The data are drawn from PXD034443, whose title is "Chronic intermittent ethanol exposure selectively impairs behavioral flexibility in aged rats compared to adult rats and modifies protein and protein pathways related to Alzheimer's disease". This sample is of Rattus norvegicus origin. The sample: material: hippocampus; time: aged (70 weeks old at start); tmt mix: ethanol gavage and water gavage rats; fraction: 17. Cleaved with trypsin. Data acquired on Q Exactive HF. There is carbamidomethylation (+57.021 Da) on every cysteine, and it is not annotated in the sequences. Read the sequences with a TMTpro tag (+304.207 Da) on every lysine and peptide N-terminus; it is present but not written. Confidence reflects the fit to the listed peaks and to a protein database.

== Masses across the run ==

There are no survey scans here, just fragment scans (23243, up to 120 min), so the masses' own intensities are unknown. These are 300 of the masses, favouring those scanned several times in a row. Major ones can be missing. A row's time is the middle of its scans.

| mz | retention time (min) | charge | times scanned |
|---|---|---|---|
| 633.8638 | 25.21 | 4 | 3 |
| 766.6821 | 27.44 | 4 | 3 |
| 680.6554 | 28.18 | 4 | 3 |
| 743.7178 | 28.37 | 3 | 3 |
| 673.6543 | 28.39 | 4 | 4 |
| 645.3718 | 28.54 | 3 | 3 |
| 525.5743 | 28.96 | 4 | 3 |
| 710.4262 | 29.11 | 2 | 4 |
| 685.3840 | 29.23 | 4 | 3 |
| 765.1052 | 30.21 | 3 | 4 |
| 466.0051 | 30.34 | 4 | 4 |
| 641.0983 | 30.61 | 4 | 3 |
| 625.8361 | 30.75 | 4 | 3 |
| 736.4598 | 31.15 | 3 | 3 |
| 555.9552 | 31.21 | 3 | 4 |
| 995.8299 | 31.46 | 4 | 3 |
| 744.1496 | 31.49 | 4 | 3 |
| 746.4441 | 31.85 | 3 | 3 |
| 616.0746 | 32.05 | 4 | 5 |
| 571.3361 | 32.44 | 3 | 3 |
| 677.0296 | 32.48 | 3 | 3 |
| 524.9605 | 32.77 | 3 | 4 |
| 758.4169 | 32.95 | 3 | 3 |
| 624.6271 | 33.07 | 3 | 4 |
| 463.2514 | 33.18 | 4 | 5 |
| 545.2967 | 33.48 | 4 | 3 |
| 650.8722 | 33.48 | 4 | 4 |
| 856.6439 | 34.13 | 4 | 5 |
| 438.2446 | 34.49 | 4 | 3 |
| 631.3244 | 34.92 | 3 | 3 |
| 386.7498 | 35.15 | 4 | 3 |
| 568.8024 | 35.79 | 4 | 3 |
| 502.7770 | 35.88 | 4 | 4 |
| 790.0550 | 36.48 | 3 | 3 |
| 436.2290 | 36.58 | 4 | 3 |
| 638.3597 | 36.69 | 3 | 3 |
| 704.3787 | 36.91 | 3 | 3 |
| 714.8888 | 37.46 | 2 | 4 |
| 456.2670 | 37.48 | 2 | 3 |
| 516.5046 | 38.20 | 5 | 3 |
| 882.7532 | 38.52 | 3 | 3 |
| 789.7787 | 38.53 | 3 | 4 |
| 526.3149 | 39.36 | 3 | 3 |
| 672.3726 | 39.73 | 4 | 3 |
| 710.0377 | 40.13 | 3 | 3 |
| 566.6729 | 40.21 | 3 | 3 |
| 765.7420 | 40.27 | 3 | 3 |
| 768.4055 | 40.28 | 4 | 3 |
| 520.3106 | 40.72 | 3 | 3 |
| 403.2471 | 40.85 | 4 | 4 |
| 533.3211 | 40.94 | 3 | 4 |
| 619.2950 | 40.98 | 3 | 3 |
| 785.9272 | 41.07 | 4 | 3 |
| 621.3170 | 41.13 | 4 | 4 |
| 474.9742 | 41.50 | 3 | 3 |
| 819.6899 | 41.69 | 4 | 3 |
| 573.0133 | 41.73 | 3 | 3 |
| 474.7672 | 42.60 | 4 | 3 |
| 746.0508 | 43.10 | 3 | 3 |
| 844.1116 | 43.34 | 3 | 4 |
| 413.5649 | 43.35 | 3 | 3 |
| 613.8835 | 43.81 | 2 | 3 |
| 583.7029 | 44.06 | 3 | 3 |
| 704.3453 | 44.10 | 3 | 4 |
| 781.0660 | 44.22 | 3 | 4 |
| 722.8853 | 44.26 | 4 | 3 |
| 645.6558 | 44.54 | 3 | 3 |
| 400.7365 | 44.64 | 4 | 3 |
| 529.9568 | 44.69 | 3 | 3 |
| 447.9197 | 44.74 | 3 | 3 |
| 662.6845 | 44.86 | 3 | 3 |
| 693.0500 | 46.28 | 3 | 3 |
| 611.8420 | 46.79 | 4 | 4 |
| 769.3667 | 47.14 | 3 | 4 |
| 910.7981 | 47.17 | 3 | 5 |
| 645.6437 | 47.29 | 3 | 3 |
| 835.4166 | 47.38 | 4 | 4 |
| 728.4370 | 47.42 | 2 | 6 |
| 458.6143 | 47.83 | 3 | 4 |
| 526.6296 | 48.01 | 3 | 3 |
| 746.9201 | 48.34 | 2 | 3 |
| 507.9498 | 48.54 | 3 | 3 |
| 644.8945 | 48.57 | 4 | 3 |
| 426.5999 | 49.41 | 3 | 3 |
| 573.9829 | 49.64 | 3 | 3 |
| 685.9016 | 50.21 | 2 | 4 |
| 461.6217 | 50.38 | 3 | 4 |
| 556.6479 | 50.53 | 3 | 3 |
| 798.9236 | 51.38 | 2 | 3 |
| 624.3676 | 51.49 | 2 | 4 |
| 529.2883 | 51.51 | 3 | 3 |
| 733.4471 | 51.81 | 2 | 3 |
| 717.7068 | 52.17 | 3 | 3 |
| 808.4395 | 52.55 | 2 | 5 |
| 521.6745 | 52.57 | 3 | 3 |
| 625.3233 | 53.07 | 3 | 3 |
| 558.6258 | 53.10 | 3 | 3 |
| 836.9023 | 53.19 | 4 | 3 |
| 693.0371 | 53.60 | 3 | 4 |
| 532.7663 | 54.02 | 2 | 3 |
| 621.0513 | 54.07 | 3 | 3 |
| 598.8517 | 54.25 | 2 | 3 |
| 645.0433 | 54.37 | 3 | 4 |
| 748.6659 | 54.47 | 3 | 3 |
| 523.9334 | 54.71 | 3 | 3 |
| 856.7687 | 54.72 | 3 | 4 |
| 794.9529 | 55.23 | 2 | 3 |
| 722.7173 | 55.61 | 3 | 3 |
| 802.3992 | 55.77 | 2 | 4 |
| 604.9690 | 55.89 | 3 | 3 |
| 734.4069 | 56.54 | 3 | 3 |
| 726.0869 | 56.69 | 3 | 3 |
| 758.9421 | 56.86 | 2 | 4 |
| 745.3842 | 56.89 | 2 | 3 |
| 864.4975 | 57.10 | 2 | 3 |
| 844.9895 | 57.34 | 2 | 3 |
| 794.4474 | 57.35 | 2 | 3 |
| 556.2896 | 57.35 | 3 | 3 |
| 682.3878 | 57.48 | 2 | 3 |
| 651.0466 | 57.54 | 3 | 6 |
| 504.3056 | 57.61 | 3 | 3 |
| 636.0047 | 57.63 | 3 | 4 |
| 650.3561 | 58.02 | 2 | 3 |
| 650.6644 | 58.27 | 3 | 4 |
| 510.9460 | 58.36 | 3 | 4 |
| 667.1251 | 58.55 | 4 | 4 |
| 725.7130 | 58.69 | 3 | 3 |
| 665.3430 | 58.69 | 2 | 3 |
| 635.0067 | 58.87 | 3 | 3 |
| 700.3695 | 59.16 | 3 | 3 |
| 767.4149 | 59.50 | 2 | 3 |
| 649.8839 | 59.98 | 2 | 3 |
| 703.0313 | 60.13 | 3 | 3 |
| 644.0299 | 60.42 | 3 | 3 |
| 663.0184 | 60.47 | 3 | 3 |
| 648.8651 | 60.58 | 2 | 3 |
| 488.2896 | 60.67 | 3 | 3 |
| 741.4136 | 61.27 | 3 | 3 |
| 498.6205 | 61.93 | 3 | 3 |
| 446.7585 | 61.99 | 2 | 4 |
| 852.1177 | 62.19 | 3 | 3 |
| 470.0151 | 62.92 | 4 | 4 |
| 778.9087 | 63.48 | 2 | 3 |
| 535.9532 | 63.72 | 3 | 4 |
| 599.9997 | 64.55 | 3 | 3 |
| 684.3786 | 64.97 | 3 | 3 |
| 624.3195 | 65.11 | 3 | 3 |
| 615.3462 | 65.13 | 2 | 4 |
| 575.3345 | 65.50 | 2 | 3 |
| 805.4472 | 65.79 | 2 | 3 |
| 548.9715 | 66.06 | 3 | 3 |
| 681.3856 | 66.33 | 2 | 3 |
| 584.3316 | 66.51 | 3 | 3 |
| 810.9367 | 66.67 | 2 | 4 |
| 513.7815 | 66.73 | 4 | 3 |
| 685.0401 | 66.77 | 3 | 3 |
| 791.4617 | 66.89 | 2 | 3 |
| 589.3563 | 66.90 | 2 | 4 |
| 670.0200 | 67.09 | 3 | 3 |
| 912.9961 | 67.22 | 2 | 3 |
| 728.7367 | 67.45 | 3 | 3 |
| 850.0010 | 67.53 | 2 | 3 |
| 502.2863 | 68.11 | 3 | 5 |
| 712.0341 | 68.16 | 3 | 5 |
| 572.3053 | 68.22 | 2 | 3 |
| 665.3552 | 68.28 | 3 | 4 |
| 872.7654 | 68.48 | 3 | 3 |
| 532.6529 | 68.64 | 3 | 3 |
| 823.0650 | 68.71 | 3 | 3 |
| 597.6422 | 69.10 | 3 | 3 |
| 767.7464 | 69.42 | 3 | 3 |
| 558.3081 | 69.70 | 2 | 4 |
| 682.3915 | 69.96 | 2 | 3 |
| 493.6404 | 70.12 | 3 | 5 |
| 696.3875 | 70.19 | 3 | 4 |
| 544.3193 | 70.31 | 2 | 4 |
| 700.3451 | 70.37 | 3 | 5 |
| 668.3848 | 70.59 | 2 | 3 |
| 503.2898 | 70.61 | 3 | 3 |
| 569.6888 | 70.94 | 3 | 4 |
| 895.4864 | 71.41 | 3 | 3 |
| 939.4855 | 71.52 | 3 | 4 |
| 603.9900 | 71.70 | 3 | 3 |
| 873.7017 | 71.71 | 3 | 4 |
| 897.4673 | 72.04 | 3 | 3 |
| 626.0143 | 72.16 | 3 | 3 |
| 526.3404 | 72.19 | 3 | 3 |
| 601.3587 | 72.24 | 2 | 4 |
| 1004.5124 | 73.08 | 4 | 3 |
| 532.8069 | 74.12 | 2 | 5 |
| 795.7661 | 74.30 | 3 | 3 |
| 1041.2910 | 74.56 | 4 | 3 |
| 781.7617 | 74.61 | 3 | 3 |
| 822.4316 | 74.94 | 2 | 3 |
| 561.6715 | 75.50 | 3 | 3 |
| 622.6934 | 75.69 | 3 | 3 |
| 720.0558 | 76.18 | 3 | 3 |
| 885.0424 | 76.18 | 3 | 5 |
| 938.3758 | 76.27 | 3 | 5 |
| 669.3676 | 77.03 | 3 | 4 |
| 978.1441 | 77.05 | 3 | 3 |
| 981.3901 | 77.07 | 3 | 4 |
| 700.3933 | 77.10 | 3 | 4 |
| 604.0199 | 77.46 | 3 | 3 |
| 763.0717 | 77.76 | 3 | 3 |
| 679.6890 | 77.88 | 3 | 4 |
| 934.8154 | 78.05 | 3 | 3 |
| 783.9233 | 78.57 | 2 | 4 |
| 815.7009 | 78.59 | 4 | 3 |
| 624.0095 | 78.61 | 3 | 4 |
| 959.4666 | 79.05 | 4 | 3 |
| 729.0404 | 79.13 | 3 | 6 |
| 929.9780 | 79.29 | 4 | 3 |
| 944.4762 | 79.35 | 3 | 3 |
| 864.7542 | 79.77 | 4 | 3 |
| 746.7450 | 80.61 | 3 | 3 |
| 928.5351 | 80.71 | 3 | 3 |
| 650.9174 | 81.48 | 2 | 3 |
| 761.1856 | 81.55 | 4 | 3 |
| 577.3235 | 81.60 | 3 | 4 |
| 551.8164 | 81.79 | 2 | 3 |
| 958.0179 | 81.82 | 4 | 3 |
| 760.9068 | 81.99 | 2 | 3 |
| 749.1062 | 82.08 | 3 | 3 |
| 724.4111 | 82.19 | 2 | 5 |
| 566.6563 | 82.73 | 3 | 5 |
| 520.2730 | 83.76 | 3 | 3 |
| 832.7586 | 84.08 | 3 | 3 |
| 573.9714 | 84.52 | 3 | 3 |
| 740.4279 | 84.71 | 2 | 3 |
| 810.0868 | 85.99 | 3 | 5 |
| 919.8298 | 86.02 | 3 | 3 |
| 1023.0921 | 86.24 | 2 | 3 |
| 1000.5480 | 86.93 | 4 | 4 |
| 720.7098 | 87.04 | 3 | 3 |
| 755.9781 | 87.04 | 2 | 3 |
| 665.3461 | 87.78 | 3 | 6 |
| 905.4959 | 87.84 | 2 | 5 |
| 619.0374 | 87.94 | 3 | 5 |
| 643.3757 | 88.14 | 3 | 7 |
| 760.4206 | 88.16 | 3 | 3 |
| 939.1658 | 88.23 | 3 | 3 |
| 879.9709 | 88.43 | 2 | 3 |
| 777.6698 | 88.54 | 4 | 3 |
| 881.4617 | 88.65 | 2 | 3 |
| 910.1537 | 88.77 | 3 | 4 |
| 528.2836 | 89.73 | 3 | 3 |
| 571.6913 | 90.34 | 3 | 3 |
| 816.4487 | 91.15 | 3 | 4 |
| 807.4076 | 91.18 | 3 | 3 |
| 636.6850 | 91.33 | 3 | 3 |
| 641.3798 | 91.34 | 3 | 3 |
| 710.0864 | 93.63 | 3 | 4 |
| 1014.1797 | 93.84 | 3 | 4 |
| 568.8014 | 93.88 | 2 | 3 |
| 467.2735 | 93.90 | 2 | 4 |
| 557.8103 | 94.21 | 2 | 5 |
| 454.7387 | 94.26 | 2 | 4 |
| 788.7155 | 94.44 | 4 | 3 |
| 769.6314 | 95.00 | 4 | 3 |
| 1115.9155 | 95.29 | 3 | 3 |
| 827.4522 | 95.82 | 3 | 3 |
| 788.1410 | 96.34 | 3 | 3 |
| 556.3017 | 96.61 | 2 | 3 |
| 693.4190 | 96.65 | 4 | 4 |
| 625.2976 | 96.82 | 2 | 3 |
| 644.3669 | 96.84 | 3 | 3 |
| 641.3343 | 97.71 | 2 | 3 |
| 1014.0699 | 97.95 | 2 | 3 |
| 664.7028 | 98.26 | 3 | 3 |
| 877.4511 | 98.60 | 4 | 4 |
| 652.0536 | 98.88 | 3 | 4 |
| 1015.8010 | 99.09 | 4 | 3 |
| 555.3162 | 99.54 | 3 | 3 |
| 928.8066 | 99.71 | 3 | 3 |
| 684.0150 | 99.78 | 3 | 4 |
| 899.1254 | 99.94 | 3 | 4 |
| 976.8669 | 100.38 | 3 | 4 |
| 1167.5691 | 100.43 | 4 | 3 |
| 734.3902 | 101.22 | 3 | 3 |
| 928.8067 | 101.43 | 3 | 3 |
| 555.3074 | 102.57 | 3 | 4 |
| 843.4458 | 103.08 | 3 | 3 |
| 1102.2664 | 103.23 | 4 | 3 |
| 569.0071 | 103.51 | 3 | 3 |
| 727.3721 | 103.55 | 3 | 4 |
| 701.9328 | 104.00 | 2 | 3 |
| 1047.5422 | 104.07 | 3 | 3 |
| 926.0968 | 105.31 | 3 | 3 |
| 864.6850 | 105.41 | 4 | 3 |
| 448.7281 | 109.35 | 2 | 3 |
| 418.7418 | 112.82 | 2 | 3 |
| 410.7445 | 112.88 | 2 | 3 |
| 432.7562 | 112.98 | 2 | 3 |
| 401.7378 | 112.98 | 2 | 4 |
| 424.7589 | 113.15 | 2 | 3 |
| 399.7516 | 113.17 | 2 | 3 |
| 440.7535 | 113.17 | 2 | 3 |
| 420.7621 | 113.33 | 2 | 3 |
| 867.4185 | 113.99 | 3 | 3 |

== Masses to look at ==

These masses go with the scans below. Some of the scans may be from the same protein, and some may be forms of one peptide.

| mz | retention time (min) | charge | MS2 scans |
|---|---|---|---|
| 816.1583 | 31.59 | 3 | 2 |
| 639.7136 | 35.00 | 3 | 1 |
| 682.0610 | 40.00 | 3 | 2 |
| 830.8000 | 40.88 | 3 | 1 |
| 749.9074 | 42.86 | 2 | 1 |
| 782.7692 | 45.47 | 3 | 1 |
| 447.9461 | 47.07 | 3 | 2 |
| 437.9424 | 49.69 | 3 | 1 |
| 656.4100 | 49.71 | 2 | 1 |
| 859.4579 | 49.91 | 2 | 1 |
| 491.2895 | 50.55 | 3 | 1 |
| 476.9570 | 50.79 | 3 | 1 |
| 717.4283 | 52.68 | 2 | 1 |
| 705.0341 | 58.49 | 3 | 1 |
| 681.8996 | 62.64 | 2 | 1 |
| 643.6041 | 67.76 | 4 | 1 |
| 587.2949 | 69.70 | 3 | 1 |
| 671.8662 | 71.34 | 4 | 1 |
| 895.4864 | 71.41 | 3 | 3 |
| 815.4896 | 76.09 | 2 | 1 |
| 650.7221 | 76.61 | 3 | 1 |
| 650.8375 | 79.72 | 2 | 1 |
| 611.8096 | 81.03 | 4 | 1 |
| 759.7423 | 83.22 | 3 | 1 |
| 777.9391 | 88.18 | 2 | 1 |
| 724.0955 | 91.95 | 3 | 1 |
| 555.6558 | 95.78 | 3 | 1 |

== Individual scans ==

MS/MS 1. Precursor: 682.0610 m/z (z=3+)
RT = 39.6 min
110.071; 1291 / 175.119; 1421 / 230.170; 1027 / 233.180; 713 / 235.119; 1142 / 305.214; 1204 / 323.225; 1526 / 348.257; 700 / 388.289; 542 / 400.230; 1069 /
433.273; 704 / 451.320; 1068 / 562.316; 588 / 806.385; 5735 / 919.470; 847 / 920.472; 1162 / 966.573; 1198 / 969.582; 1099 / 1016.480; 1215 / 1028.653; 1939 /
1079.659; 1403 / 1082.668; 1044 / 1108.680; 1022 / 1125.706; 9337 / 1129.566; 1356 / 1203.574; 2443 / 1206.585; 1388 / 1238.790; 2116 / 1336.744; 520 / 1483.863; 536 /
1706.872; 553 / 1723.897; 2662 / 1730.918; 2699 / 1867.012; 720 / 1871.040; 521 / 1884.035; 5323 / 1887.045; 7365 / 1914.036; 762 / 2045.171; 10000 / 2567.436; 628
Interpreted peaks: y1 = 175.119, y3 = 400.230, y6 = 1028.653, y7 = 1125.706, y8 = 1238.790, b1 = 433.273, b2 = 562.316, b4 = 806.385, b5 = 919.470, y7-NH3 = 1108.680, whole tag = 305.214
Proposed peptide: QEEDIPPKVPQR (prob. 0.99)

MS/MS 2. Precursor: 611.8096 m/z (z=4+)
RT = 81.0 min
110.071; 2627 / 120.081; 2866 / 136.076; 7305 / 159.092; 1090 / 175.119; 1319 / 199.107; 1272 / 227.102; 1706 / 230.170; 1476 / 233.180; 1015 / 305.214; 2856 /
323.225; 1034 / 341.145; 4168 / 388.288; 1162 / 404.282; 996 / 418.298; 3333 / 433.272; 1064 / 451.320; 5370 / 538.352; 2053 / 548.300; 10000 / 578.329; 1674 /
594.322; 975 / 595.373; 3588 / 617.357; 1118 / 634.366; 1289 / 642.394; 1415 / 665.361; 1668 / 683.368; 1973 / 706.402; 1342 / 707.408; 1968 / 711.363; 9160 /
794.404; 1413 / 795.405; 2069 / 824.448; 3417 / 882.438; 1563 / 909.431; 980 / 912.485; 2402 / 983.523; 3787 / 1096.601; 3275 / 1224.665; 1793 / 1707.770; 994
Interpreted peaks: none
Proposed peptide: not identified

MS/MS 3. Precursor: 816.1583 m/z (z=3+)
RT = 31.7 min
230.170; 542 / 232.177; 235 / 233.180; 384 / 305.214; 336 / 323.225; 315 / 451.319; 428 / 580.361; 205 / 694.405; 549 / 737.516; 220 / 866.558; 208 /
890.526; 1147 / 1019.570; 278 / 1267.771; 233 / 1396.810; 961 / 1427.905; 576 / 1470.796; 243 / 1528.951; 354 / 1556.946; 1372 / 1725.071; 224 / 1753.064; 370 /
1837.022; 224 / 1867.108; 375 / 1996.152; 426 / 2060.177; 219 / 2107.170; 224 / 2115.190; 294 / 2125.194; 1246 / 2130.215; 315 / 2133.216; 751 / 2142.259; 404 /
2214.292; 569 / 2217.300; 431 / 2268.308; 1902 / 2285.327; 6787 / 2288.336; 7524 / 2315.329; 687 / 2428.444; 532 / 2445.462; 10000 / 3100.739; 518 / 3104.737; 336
Interpreted peaks: y1 = 451.319, y2 = 580.361, y3 = 694.405, y5 = 890.526, y6 = 1019.570, b1 = 737.516, b2 = 866.558, b4 = 1427.905, b5 = 1556.946, b7 = 1753.064, b8 = 1867.108, b9 = 1996.152, a5 = 1528.951, a7 = 1725.071, whole tag = 305.214
Proposed peptide: KEKEEPVNEK (prob. 0.90)

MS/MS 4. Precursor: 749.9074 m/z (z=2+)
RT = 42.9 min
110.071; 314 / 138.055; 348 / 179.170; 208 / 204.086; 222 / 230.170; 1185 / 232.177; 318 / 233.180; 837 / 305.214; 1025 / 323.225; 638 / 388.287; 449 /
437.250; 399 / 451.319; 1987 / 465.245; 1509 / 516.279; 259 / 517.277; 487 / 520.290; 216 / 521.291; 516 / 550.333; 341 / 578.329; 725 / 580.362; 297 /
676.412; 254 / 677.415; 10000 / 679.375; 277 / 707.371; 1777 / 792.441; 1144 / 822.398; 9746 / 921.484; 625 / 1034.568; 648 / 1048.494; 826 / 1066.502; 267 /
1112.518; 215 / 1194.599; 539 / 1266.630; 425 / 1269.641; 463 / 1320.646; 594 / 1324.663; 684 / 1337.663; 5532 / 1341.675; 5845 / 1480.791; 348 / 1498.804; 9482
Interpreted peaks: y1 = 451.319, y2 = 580.362, y3 = 677.415, y4 = 792.441, y5 = 921.484, y6 = 1034.568, b1 = 465.245, b2 = 578.329, b3 = 707.371, b4 = 822.398, b6 = 1048.494, a1 = 437.250, a2 = 550.333, a3 = 679.375, prec = 1498.804, whole tag = 305.214
Proposed peptide: CLEDPEK (prob. 0.99)

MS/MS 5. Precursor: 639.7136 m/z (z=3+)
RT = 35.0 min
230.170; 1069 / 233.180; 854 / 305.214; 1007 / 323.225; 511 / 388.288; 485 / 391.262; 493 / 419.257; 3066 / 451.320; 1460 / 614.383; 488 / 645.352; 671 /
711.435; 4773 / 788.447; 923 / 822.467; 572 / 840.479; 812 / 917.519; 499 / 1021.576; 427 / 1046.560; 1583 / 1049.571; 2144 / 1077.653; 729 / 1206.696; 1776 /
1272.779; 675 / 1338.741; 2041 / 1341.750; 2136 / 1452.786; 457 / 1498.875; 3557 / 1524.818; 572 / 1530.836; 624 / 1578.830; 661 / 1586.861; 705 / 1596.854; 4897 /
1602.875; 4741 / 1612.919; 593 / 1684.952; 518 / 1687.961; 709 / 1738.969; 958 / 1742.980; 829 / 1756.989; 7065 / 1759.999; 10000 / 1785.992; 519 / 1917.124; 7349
Interpreted peaks: y1 = 451.320, y2 = 614.383, y3 = 711.435, y4 = 840.479, y5 = 1272.779, y7 = 1498.875, b1 = 419.257, b3 = 645.352, b4 = 1077.653, b5 = 1206.696, y4-H2O = 822.467, a1 = 391.262, prec = 1917.124, internal PEKE = 788.447, whole tag = 305.214
Proposed peptide: NPEKEPYK (prob. 0.99)

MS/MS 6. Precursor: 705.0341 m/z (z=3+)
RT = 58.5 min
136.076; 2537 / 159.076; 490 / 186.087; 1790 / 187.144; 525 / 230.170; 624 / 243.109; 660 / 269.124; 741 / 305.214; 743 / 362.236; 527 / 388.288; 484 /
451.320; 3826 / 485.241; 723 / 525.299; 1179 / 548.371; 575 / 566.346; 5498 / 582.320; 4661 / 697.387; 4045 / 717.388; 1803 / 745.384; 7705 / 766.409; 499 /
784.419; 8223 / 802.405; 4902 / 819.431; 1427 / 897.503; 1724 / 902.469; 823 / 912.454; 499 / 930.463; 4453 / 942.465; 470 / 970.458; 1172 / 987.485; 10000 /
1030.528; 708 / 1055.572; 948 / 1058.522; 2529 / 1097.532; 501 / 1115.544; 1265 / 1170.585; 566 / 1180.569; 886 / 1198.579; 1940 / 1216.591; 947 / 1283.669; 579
Interpreted peaks: y1 = 451.320, y2 = 566.346, y3 = 697.387, y4 = 784.419, y5 = 897.503, y7 = 1055.572, b1 = 362.236, b2 = 525.299, b3 = 582.320, b4 = 745.384, b5 = 802.405, b6 = 930.463, b7 = 987.485, b8 = 1058.522, b9 = 1115.544, b10 = 1216.591, y4-H2O = 766.409, b6-H2O = 912.454, b7-NH3 = 970.458, b9-H2O = 1097.532, b10-H2O = 1198.579, a4 = 717.388, a6 = 902.469, a8 = 1030.528, internal GT = 159.076, internal GQ = 186.087, internal GQG = 243.109, immonium Y = 136.076, whole tag = 305.214
Proposed peptide: GYGYGQGAGTLSMDK (prob. 0.99)

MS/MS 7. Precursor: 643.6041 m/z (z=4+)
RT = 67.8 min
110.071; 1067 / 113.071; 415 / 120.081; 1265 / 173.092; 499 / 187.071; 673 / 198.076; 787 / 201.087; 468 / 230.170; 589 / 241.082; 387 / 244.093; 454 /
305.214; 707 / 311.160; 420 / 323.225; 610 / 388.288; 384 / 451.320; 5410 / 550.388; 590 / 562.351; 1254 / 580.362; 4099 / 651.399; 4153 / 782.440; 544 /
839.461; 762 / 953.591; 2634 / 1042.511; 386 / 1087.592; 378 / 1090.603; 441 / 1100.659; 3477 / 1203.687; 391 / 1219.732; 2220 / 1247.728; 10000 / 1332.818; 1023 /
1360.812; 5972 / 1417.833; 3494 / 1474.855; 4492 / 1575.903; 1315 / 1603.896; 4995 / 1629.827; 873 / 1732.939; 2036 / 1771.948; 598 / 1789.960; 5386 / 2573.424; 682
Interpreted peaks: y1 = 451.320, y2 = 580.362, y3 = 651.399, y4 = 782.440, y5 = 839.461, b3 = 953.591, b4 = 1100.659, b5 = 1247.728, b6 = 1360.812, b7 = 1417.833, b8 = 1474.855, b9 = 1603.896, b10 = 1732.939, b11 = 1789.960, y2-H2O = 562.351, b11-H2O = 1771.948, a5 = 1219.732, a6 = 1332.818, a9 = 1575.903, internal AE-CO = 173.092, internal GE = 187.071, internal AE = 201.087, internal GGE = 244.093, immonium F = 120.081, whole tag = 305.214
Proposed peptide: KTDFFIGGEEGMAEK (prob. 0.99)

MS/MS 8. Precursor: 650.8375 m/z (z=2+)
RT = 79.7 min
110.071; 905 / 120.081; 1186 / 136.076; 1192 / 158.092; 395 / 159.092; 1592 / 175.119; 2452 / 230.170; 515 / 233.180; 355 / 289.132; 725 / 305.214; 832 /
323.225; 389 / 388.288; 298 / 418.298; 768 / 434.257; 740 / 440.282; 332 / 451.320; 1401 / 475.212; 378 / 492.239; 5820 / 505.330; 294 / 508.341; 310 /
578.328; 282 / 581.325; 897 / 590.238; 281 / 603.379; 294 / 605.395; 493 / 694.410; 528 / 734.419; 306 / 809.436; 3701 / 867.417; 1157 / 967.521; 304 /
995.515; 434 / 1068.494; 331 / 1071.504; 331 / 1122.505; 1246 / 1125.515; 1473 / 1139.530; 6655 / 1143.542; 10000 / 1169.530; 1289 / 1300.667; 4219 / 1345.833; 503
Interpreted peaks: y1 = 175.119, y3 = 492.239, y6 = 867.417, b1 = 434.257, b2 = 581.325, b3 = 694.410, b4 = 809.436, b5 = 995.515, y1-NH3 = 158.092, y2-NH3 = 289.132, y3-NH3 = 475.212, y4-NH3 = 590.238, a5 = 967.521, prec = 1300.667, immonium F = 120.081, immonium W = 159.092, whole tag = 305.214
Proposed peptide: EFIDWMR (prob. 0.99)

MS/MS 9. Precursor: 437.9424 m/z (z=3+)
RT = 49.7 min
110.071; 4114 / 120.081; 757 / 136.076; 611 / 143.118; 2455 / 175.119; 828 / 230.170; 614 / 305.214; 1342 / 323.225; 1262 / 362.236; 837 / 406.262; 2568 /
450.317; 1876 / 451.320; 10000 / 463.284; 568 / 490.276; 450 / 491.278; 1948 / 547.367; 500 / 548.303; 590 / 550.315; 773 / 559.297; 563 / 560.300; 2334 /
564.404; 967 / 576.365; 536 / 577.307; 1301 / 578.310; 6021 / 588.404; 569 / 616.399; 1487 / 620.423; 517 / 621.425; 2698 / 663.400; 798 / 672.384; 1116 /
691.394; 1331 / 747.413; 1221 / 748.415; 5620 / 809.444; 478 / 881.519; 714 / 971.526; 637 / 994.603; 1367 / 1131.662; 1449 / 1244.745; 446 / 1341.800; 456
Interpreted peaks: y1 = 451.320, y2 = 564.404, y3 = 621.425, b1 = 362.236, b2 = 491.278, b3 = 578.310, b4 = 691.394, b5 = 748.415, b3-H2O = 560.300, a2 = 463.284, a3 = 550.315, a4 = 663.400, whole tag = 305.214
Proposed peptide: GESLGIK (prob. 0.99)

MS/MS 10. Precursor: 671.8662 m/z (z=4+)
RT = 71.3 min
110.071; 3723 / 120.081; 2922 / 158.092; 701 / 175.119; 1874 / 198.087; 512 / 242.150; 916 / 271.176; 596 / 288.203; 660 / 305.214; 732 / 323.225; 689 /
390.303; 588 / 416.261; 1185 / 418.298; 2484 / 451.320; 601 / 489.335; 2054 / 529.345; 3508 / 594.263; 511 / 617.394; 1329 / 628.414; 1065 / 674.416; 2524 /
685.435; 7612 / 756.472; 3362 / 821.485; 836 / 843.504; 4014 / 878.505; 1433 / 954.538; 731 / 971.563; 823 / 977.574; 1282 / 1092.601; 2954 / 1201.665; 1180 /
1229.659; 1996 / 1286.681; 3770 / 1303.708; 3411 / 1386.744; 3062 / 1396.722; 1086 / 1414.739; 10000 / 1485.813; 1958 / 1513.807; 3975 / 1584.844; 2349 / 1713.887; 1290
Interpreted peaks: y1 = 175.119, y2 = 288.203, y3 = 416.261, y4 = 529.345, y5 = 628.414, y6 = 685.435, y7 = 756.472, y8 = 843.504, y9 = 971.563, b1 = 418.298, b2 = 489.335, b3 = 617.394, b4 = 674.416, b5 = 821.485, b6 = 878.505, b7 = 977.574, b8 = 1092.601, b9 = 1229.659, b10 = 1286.681, b11 = 1414.739, b12 = 1513.807, b13 = 1584.844, b14 = 1713.887, y1-NH3 = 158.092, y2-NH3 = 271.176, y9-NH3 = 954.538, b11-H2O = 1396.722, a1 = 390.303, a9 = 1201.665, a11 = 1386.744, a12 = 1485.813, internal LQ = 242.150, immonium H = 110.071, immonium F = 120.081, whole tag = 305.214
Proposed peptide: LAQGFGVDHGQVAEQSAGVLQLR (prob. 0.99)

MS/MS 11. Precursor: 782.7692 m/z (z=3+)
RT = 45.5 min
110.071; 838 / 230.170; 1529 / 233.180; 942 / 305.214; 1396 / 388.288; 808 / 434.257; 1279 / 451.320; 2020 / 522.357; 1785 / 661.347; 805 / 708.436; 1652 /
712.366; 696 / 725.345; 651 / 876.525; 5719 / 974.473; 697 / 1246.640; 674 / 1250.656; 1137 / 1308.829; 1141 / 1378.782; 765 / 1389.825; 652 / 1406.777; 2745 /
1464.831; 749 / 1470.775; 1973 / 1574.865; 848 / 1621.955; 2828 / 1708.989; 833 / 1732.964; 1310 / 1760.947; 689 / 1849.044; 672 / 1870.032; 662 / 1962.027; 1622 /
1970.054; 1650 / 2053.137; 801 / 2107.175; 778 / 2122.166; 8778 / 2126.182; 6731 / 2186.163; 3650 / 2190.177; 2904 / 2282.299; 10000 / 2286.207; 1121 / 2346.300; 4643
Interpreted peaks: y1 = 451.320, y2 = 522.357, y3 = 708.436, y5 = 876.525, y6 = 1308.829, y9 = 1621.955, y10 = 1708.989, b1 = 434.257, b4 = 725.345, b8 = 1470.775, y12-CH4SO = 1849.044, b4-CH4SO = 661.347, b7-CH4SO = 974.473, b8-CH4SO = 1406.777, b10-CH4SO = 1574.865, b11-CH4SO = 1760.947, prec = 2346.300, whole tag = 305.214
Proposed peptide: EGM(ox)SPSEKPAWAK (prob. 0.99)

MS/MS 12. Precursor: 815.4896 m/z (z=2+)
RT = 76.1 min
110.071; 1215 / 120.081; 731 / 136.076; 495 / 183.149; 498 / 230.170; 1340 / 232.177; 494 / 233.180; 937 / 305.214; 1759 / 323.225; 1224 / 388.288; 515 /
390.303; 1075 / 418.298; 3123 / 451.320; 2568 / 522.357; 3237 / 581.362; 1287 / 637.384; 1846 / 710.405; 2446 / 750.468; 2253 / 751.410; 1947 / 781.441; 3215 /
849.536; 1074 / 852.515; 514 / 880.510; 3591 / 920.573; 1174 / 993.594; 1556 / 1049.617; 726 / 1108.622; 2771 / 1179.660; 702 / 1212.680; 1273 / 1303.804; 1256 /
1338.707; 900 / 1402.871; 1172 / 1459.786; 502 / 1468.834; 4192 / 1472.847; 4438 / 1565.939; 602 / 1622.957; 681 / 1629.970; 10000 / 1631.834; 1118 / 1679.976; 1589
Interpreted peaks: y1 = 451.320, y2 = 522.357, y3 = 637.384, y4 = 750.468, y5 = 849.536, y6 = 920.573, y7 = 1049.617, y8 = 1212.680, b1 = 418.298, b2 = 581.362, b3 = 710.405, b4 = 781.441, b5 = 880.510, b6 = 993.594, b7 = 1108.622, b8 = 1179.660, a1 = 390.303, a5 = 852.515, prec = 1629.970, immonium Y = 136.076, whole tag = 305.214
Proposed peptide: LYEAVIDAK (prob. 0.99)

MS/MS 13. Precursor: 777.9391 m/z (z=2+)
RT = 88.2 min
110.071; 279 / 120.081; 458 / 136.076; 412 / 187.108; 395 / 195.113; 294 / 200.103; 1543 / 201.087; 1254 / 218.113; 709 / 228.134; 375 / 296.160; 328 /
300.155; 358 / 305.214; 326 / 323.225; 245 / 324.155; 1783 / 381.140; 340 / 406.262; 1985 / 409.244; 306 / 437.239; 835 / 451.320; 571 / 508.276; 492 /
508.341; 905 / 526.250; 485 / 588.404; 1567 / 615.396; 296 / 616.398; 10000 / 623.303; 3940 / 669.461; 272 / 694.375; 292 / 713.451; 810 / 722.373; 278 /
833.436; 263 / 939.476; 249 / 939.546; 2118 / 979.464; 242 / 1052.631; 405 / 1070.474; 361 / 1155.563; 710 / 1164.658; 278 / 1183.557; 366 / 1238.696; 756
Interpreted peaks: y2 = 218.113, y9 = 939.476, b1 = 406.262, b3 = 616.398, b4 = 713.451, b6 = 939.546, b7 = 1052.631, b9 = 1238.696, y2-H2O = 200.103, y2-NH3 = 201.087, y3-NH3 = 300.155, a3 = 588.404, internal PP = 195.113, internal VQ = 228.134, internal PPE = 324.155, internal LPPE = 437.239, internal PPELA = 508.276, internal PELAD = 526.250, internal PPELAD = 623.303, whole tag = 305.214
Proposed peptide: TPLPPELADVQA (prob. 0.99)

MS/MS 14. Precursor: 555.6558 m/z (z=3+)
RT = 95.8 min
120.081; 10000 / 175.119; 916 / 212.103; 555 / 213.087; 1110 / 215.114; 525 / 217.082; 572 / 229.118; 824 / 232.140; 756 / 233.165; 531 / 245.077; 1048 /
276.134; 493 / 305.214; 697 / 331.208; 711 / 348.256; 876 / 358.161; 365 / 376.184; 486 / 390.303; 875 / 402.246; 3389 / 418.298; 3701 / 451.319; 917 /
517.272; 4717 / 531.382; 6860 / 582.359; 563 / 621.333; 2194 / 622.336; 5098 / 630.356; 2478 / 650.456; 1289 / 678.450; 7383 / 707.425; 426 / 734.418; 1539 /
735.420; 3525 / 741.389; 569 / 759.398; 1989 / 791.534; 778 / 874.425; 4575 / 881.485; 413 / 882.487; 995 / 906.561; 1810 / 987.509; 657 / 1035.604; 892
Interpreted peaks: y1 = 175.119, y2 = 232.140, y3 = 331.208, y4 = 402.246, y5 = 517.272, y6 = 630.356, y7 = 759.398, y8 = 874.425, y9 = 987.509, b1 = 418.298, b2 = 531.382, b3 = 678.450, b4 = 791.534, b5 = 906.561, b6 = 1035.604, y2-NH3 = 215.114, y7-H2O = 741.389, a1 = 390.303, a3 = 650.456, internal DE-CO = 217.082, internal ID = 229.118, internal DE = 245.077, internal IDE = 358.161, internal FID = 376.184, immonium F = 120.081, whole tag = 305.214
Proposed peptide: ILFIDEIDAVGR (prob. 0.99)

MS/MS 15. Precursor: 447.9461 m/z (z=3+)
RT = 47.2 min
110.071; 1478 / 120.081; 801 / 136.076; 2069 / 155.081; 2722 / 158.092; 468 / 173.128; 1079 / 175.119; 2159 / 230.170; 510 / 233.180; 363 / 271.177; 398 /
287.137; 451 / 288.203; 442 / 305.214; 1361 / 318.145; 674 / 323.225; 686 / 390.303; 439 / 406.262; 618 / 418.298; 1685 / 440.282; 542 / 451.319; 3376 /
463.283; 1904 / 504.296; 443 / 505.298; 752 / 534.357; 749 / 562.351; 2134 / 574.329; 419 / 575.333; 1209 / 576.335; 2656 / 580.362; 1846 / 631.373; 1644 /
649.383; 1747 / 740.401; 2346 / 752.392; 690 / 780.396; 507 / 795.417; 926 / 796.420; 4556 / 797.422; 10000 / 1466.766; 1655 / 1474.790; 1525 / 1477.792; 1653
Interpreted peaks: y1 = 451.319, y2 = 580.362, b1 = 406.262, b2 = 463.283, b3 = 562.351, b4 = 649.383, b4-H2O = 631.373, a3 = 534.357, whole tag = 305.214
Proposed peptide: TGVSLEK (prob. 0.99)

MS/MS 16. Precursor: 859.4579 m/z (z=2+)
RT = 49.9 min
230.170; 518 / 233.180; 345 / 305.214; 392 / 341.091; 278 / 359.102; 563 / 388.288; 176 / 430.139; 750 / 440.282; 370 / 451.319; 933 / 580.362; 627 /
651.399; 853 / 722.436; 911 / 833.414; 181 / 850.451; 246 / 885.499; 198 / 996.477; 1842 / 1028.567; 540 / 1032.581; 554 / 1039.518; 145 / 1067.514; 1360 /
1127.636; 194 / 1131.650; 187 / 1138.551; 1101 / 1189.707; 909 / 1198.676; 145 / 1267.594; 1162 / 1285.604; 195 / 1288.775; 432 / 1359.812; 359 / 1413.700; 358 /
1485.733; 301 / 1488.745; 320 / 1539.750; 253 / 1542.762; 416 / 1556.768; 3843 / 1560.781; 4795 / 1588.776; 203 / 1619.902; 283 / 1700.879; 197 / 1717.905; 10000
Interpreted peaks: y1 = 451.319, y2 = 580.362, y3 = 651.399, y4 = 722.436, y5 = 885.499, b5 = 833.414, b6 = 996.477, b7 = 1067.514, b8 = 1138.551, b9 = 1267.594, a7 = 1039.518, prec-H2O(2+) = 850.451, prec = 1717.905, whole tag = 305.214
Proposed peptide: CSQ(-nh3)AVYAAEK (prob. 0.70); else none of these (prob. 0.30)

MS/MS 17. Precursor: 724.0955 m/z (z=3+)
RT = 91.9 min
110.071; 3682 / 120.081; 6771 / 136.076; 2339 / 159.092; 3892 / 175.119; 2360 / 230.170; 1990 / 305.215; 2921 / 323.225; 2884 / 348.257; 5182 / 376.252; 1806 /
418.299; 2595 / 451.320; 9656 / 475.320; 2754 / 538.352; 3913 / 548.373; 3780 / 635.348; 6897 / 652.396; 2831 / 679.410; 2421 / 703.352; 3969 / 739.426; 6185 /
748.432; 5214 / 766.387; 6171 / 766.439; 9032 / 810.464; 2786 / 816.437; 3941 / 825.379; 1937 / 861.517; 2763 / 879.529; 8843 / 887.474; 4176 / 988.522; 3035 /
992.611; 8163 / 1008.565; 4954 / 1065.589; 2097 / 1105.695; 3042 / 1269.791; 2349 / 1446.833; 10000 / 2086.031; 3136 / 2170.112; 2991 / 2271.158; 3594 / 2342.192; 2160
Interpreted peaks: y1 = 451.320, y2 = 538.352, y3 = 652.396, y4 = 739.426, y5 = 810.464, y7 = 1008.565, y8 = 1065.589, b1 = 418.299, b3 = 679.410, b4 = 766.439, b5 = 879.529, b6 = 992.611, b7 = 1105.695, b4-H2O = 748.432, b5-H2O = 861.517, immonium F = 120.081, whole tag = 305.215
Proposed peptide: LFNSLLLGPTASNSK (prob. 0.99)

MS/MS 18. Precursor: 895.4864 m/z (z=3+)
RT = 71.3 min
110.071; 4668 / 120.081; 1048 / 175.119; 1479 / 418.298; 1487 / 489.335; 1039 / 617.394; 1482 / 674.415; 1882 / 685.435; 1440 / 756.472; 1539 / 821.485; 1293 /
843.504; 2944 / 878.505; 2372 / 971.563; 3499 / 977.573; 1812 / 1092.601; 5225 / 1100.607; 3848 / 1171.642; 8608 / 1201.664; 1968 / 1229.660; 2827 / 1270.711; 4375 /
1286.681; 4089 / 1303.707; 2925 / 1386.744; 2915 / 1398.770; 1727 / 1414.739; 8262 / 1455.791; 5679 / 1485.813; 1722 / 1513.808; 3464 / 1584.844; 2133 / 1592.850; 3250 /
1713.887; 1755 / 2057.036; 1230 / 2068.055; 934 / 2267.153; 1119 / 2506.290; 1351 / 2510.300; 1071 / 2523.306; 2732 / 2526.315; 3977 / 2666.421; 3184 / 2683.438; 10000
Same neutral mass as scan 10, in a different charge state and at about the same time. Recurring here: scan 10's b12, b13, b14, y1, y6, y7, y8 and y9.
Interpreted peaks: y1 = 175.119, y6 = 685.435, y7 = 756.472, y8 = 843.504, y9 = 971.563, y10 = 1100.607, y11 = 1171.642, y12 = 1270.711, y13 = 1398.770, y14 = 1455.791, y15 = 1592.850, y20 = 2068.055, y22 = 2267.153, b1 = 418.298, b2 = 489.335, b3 = 617.394, b4 = 674.415, b5 = 821.485, b6 = 878.505, b7 = 977.573, b8 = 1092.601, b9 = 1229.660, b10 = 1286.681, b11 = 1414.739, b12 = 1513.808, b13 = 1584.844, b14 = 1713.887, b18 = 2057.036, a9 = 1201.664, a11 = 1386.744, a12 = 1485.813, immonium H = 110.071, immonium F = 120.081
Proposed peptide: LAQGFGVDHGQVAEQSAGVLQLR (prob. 0.99)

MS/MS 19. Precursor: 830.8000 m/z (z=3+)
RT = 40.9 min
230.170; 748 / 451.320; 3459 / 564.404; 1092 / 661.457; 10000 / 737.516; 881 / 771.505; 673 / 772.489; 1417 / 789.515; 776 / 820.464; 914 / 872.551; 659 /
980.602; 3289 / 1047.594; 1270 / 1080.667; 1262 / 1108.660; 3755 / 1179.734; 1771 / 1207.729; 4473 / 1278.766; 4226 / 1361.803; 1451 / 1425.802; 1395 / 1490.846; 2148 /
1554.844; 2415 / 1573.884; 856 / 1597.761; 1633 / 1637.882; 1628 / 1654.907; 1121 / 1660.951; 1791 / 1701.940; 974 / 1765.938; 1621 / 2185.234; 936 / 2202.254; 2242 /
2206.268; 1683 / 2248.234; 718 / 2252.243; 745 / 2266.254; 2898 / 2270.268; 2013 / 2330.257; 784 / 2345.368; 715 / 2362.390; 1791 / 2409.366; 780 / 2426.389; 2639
Interpreted peaks: y1 = 451.320, y2 = 564.404, y3 = 661.457, y4 = 789.515, b1 = 737.516, b3 = 980.602, b5 = 1108.660, b6 = 1207.729, b7 = 1278.766, b8 = 1425.802, b9 = 1554.844, y4-H2O = 771.505, y4-NH3 = 772.489, y5-CH4SO = 872.551, b8-CH4SO = 1361.803, b9-CH4SO = 1490.846, b10-CH4SO = 1637.882, b11-CH4SO = 1765.938, a5 = 1080.667, a6 = 1179.734
Proposed peptide: KQDGAVAM(ox)EM(ox)QPLK (prob. 0.99)

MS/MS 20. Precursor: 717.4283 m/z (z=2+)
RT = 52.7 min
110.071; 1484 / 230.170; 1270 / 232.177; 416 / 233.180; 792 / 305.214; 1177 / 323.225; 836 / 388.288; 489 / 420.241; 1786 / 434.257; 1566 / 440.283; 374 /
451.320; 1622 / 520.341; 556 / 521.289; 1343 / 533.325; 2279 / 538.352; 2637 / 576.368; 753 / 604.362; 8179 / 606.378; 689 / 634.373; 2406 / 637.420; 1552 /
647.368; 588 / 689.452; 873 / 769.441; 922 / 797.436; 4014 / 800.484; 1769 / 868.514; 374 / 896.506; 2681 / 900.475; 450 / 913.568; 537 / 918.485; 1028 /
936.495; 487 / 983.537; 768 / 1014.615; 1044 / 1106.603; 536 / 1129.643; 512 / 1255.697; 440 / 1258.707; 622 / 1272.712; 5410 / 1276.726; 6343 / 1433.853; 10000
Interpreted peaks: y1 = 451.320, y2 = 538.352, y3 = 637.420, y4 = 800.484, y5 = 913.568, y6 = 1014.615, b1 = 420.241, b2 = 521.289, b3 = 634.373, b4 = 797.436, b5 = 896.506, b6 = 983.537, y2-H2O = 520.341, a3 = 606.378, a4 = 769.441, a5 = 868.514, prec = 1433.853, whole tag = 305.214
Proposed peptide: DTLYVSK (prob. 0.99)

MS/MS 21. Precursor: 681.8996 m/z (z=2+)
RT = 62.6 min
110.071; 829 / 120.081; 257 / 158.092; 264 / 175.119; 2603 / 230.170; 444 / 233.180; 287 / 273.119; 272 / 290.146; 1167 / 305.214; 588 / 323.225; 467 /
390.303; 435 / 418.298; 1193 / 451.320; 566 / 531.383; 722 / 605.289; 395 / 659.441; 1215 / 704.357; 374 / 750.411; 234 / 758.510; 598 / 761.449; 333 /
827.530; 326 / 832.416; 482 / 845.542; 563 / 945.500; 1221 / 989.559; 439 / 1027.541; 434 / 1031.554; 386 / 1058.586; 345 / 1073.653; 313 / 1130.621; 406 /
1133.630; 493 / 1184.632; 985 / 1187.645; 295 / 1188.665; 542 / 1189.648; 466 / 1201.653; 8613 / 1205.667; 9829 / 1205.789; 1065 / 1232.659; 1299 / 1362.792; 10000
Interpreted peaks: y1 = 175.119, y2 = 290.146, y5 = 605.289, y6 = 704.357, y7 = 832.416, y8 = 945.500, b1 = 418.298, b2 = 531.383, b3 = 659.441, b4 = 758.510, b5 = 845.542, b7 = 1073.653, y1-NH3 = 158.092, y2-NH3 = 273.119, b5-H2O = 827.530, a1 = 390.303, prec = 1362.792, whole tag = 305.214
Proposed peptide: LLQVSVEDR (prob. 0.99)

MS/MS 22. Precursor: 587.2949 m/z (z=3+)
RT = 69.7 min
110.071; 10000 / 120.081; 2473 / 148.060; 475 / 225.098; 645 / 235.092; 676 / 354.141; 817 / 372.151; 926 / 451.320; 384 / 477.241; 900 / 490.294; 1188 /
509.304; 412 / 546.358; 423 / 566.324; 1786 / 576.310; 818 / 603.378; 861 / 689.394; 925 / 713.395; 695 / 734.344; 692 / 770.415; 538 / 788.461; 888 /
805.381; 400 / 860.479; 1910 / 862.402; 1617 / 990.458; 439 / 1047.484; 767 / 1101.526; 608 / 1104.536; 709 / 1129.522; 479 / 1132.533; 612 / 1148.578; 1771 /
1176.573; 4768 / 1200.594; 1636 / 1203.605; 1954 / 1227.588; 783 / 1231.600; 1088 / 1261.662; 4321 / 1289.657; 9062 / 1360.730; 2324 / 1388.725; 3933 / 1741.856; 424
Interpreted peaks: none
Proposed peptide: unidentified

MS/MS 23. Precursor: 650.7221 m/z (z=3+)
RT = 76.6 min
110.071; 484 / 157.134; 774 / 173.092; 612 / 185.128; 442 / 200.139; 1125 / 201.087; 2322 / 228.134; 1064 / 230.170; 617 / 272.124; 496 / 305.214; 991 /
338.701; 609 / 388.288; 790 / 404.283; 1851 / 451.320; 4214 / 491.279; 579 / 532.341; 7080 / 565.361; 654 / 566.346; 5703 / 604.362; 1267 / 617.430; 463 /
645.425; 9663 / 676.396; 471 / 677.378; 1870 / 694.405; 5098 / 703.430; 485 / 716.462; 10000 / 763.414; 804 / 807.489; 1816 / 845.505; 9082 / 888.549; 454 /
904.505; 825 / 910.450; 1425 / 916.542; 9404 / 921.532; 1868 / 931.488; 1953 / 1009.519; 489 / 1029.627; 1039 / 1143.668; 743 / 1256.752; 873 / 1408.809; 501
Interpreted peaks: y1 = 451.320, y2 = 566.346, y3 = 694.405, y4 = 807.489, y5 = 921.532, b1 = 404.283, b2 = 532.341, b3 = 645.425, b4 = 716.462, b5 = 845.505, b6 = 916.542, b7 = 1029.627, b8 = 1143.668, b9 = 1256.752, y3-H2O = 676.396, y3-NH3 = 677.378, y3-H2O(2+) = 338.701, y5-NH3 = 904.505, a3 = 617.430, a6 = 888.549, internal IA-CO = 157.134, internal AE-CO = 173.092, internal IA = 185.128, internal IN-CO = 200.139, internal AE = 201.087, internal IN = 228.134, internal AEA = 272.124, whole tag = 305.214
Proposed peptide: VQIAEAINLQDK (prob. 0.99)

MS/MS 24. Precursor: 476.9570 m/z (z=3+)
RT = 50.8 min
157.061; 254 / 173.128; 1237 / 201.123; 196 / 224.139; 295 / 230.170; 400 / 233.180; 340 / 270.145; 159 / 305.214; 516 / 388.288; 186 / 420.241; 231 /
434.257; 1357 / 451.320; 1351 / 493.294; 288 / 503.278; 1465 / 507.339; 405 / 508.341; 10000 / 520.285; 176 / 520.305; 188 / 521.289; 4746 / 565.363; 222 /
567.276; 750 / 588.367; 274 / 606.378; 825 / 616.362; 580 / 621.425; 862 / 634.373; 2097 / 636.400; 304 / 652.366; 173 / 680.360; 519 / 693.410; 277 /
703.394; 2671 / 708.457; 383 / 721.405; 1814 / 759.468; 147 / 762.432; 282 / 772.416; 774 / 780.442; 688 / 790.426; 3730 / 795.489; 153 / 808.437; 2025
Interpreted peaks: y1 = 451.320, y2 = 508.341, y3 = 621.425, y4 = 708.457, y5 = 795.489, b1 = 434.257, b2 = 521.289, b3 = 634.373, b4 = 721.405, b5 = 808.437, b2-H2O = 503.278, b3-H2O = 616.362, b4-H2O = 703.394, b5-H2O = 790.426, a2 = 493.294, a3 = 606.378, a4 = 693.410, a5 = 780.442, internal SL-CO = 173.128, internal SL = 201.123, whole tag = 305.214
Proposed peptide: ESLSSIGK (prob. 0.99)

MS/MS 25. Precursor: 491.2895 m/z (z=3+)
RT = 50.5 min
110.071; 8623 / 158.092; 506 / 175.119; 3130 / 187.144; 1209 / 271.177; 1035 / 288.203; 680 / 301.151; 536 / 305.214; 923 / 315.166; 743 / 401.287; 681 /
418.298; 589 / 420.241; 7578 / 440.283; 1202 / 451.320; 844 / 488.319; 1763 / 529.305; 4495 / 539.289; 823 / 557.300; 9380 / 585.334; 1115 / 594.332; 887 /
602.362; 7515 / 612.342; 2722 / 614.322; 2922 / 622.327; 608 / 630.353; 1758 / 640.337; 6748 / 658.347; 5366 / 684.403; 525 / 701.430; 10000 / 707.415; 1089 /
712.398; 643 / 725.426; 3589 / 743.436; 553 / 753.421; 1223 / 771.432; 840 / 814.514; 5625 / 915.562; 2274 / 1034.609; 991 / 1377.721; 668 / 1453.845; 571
Interpreted peaks: y1 = 175.119, y2 = 288.203, y3 = 401.287, y4 = 488.319, y5 = 602.362, y6 = 701.430, y7 = 814.514, y8 = 915.562, b1 = 420.241, b2 = 557.300, b3 = 658.347, b4 = 771.432, y1-NH3 = 158.092, y2-NH3 = 271.177, y5-NH3 = 585.334, y6-NH3 = 684.403, y9-H2O = 1034.609, b2-H2O = 539.289, b3-H2O = 640.337, b4-H2O = 753.421, a2 = 529.305, a3 = 630.353, a4 = 743.436, internal VNS = 301.151, internal NSL = 315.166, immonium H = 110.071, whole tag = 305.214
Proposed peptide: DHTLVNSLIR (prob. 0.99)

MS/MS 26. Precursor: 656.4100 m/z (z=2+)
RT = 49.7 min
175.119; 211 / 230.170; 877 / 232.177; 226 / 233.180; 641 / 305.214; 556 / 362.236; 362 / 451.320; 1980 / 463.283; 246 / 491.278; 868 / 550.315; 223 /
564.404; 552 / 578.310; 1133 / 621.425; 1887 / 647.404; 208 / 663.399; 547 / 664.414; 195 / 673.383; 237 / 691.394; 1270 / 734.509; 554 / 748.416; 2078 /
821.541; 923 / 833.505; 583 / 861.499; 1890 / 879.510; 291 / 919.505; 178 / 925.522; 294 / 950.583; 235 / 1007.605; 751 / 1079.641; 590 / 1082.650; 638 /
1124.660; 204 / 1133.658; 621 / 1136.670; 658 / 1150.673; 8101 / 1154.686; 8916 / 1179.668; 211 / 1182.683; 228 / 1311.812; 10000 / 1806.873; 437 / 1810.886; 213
The same neutral mass as scan 9, at another charge and at about the same time. Shared peaks include that scan's b1, b2, b3, b4, b5, y1, y2 and y3.
Interpreted peaks: y1 = 451.320, y2 = 564.404, y3 = 621.425, y4 = 734.509, y5 = 821.541, y6 = 950.583, b1 = 362.236, b2 = 491.278, b3 = 578.310, b4 = 691.394, b5 = 748.416, b6 = 861.499, b4-H2O = 673.383, a2 = 463.283, a3 = 550.315, a4 = 663.399, a6 = 833.505, prec-H2O(2+) = 647.404, prec = 1311.812, whole tag = 305.214
Proposed peptide: GESLGIK (prob. 0.99)

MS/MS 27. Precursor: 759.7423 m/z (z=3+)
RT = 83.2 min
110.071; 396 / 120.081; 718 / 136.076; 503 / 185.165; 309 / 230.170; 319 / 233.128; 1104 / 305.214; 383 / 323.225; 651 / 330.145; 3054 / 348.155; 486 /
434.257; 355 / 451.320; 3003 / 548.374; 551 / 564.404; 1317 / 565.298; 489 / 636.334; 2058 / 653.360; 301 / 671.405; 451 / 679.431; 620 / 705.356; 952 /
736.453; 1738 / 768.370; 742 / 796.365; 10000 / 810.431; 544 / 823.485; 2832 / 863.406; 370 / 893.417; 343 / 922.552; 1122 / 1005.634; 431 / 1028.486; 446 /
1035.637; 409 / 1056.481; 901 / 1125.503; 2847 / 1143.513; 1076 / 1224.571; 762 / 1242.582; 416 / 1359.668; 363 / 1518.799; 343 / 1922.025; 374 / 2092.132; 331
Interpreted peaks: y1 = 451.320, y2 = 564.404, y3 = 679.431, y4 = 736.453, y5 = 823.485, y6 = 922.552, y7 = 1035.637, b1 = 434.257, b2 = 565.298, b3 = 636.334, b4 = 796.365, b5 = 893.417, b6 = 1056.481, b7 = 1143.513, b8 = 1242.582, b7-H2O = 1125.503, b8-H2O = 1224.571, a4 = 768.370, a6 = 1028.486, internal PYS-H2O = 330.145, internal PYS = 348.155, immonium Y = 136.076, whole tag = 305.214
Proposed peptide: EMACPYSVLVSGDIK (prob. 0.99)

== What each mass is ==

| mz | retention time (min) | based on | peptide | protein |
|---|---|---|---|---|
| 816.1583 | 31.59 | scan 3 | KEKEEPVNEK | Afg3l2 |
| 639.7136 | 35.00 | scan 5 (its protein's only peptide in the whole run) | NPEKEPYK | Kifbp (rests on one peptide) |
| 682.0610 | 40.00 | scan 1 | QEEDIPPKVPQR | Tnik |
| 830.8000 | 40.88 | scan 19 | KQDGAVAM(ox)EM(ox)QPLK | Atp2b3 |
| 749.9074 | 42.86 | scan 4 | CLEDPEK | Trio |
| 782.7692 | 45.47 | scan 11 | EGM(ox)SPSEKPAWAK | Tnik |
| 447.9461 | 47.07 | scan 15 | TGVSLEK | Dennd5a |
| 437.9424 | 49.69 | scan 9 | GESLGIK | Csrp1 |
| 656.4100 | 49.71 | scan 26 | GESLGIK | Csrp1 |
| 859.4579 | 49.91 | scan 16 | CSQ(-nh3)AVYAAEK (uncertain) | Csrp1, if the peptide is right |
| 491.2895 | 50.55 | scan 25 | DHTLVNSLIR | Dennd5a |
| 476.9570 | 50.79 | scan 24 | ESLSSIGK | Fam136a |
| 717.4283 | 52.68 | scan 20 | DTLYVSK | Dennd5a |
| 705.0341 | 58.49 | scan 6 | GYGYGQGAGTLSMDK | Csrp1 |
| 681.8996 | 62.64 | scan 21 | LLQVSVEDR | Utrn |
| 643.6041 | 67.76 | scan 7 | KTDFFIGGEEGMAEK | Nudc |
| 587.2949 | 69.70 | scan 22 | unknown | - |
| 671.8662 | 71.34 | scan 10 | LAQGFGVDHGQVAEQSAGVLQLR | Mlycd |
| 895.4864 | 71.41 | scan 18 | LAQGFGVDHGQVAEQSAGVLQLR | Mlycd |
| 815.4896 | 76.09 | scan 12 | LYEAVIDAK | Dmxl1 |
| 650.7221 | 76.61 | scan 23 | VQIAEAINLQDK | Gapvd1 |
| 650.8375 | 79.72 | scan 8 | EFIDWMR | Utrn |
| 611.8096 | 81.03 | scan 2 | unknown | - |
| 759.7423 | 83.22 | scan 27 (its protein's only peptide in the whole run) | EMACPYSVLVSGDIK | Fam98b (rests on one peptide) |
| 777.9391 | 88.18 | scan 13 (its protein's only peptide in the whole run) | TPLPPELADVQA | Zfp706 (rests on one peptide) |
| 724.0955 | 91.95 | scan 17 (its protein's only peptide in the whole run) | LFNSLLLGPTASNSK | Kdm3b (rests on one peptide) |
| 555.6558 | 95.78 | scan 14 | ILFIDEIDAVGR | Afg3l2 |

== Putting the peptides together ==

- Scans 1 and 11: 2 peptides of non-specific serine/threonine protein kinase (Tnik, A0A0G2K490). These scans cover residues 523-535 and 664-675 of its 1360 residues.
- Scans 3 and 14: 2 peptides of AFG3 like matrix AAA peptidase subunit 2 (Afg3l2, F1LN92). These scans cover residues 402-413 and 790-799 of its 802 residues.
- Scans 6, 9 and 26: 2 peptides of Cysteine and glycine-rich protein 1 (Csrp1, P47875). These scans cover residues 70-91 of its 193 residues. Scan 16 may belong here too.
- Scans 8 and 21: 2 peptides of Utrophin (Utrn, G3V7L1). These scans cover residues 2770-2778 and 3024-3030 of its 3419 residues.
- Scans 15, 20 and 25: 3 peptides of DENN domain-containing protein 5A (Dennd5a, G3V7Q0). These scans cover residues 199-205, 479-485 and 1256-1265 of its 1287 residues.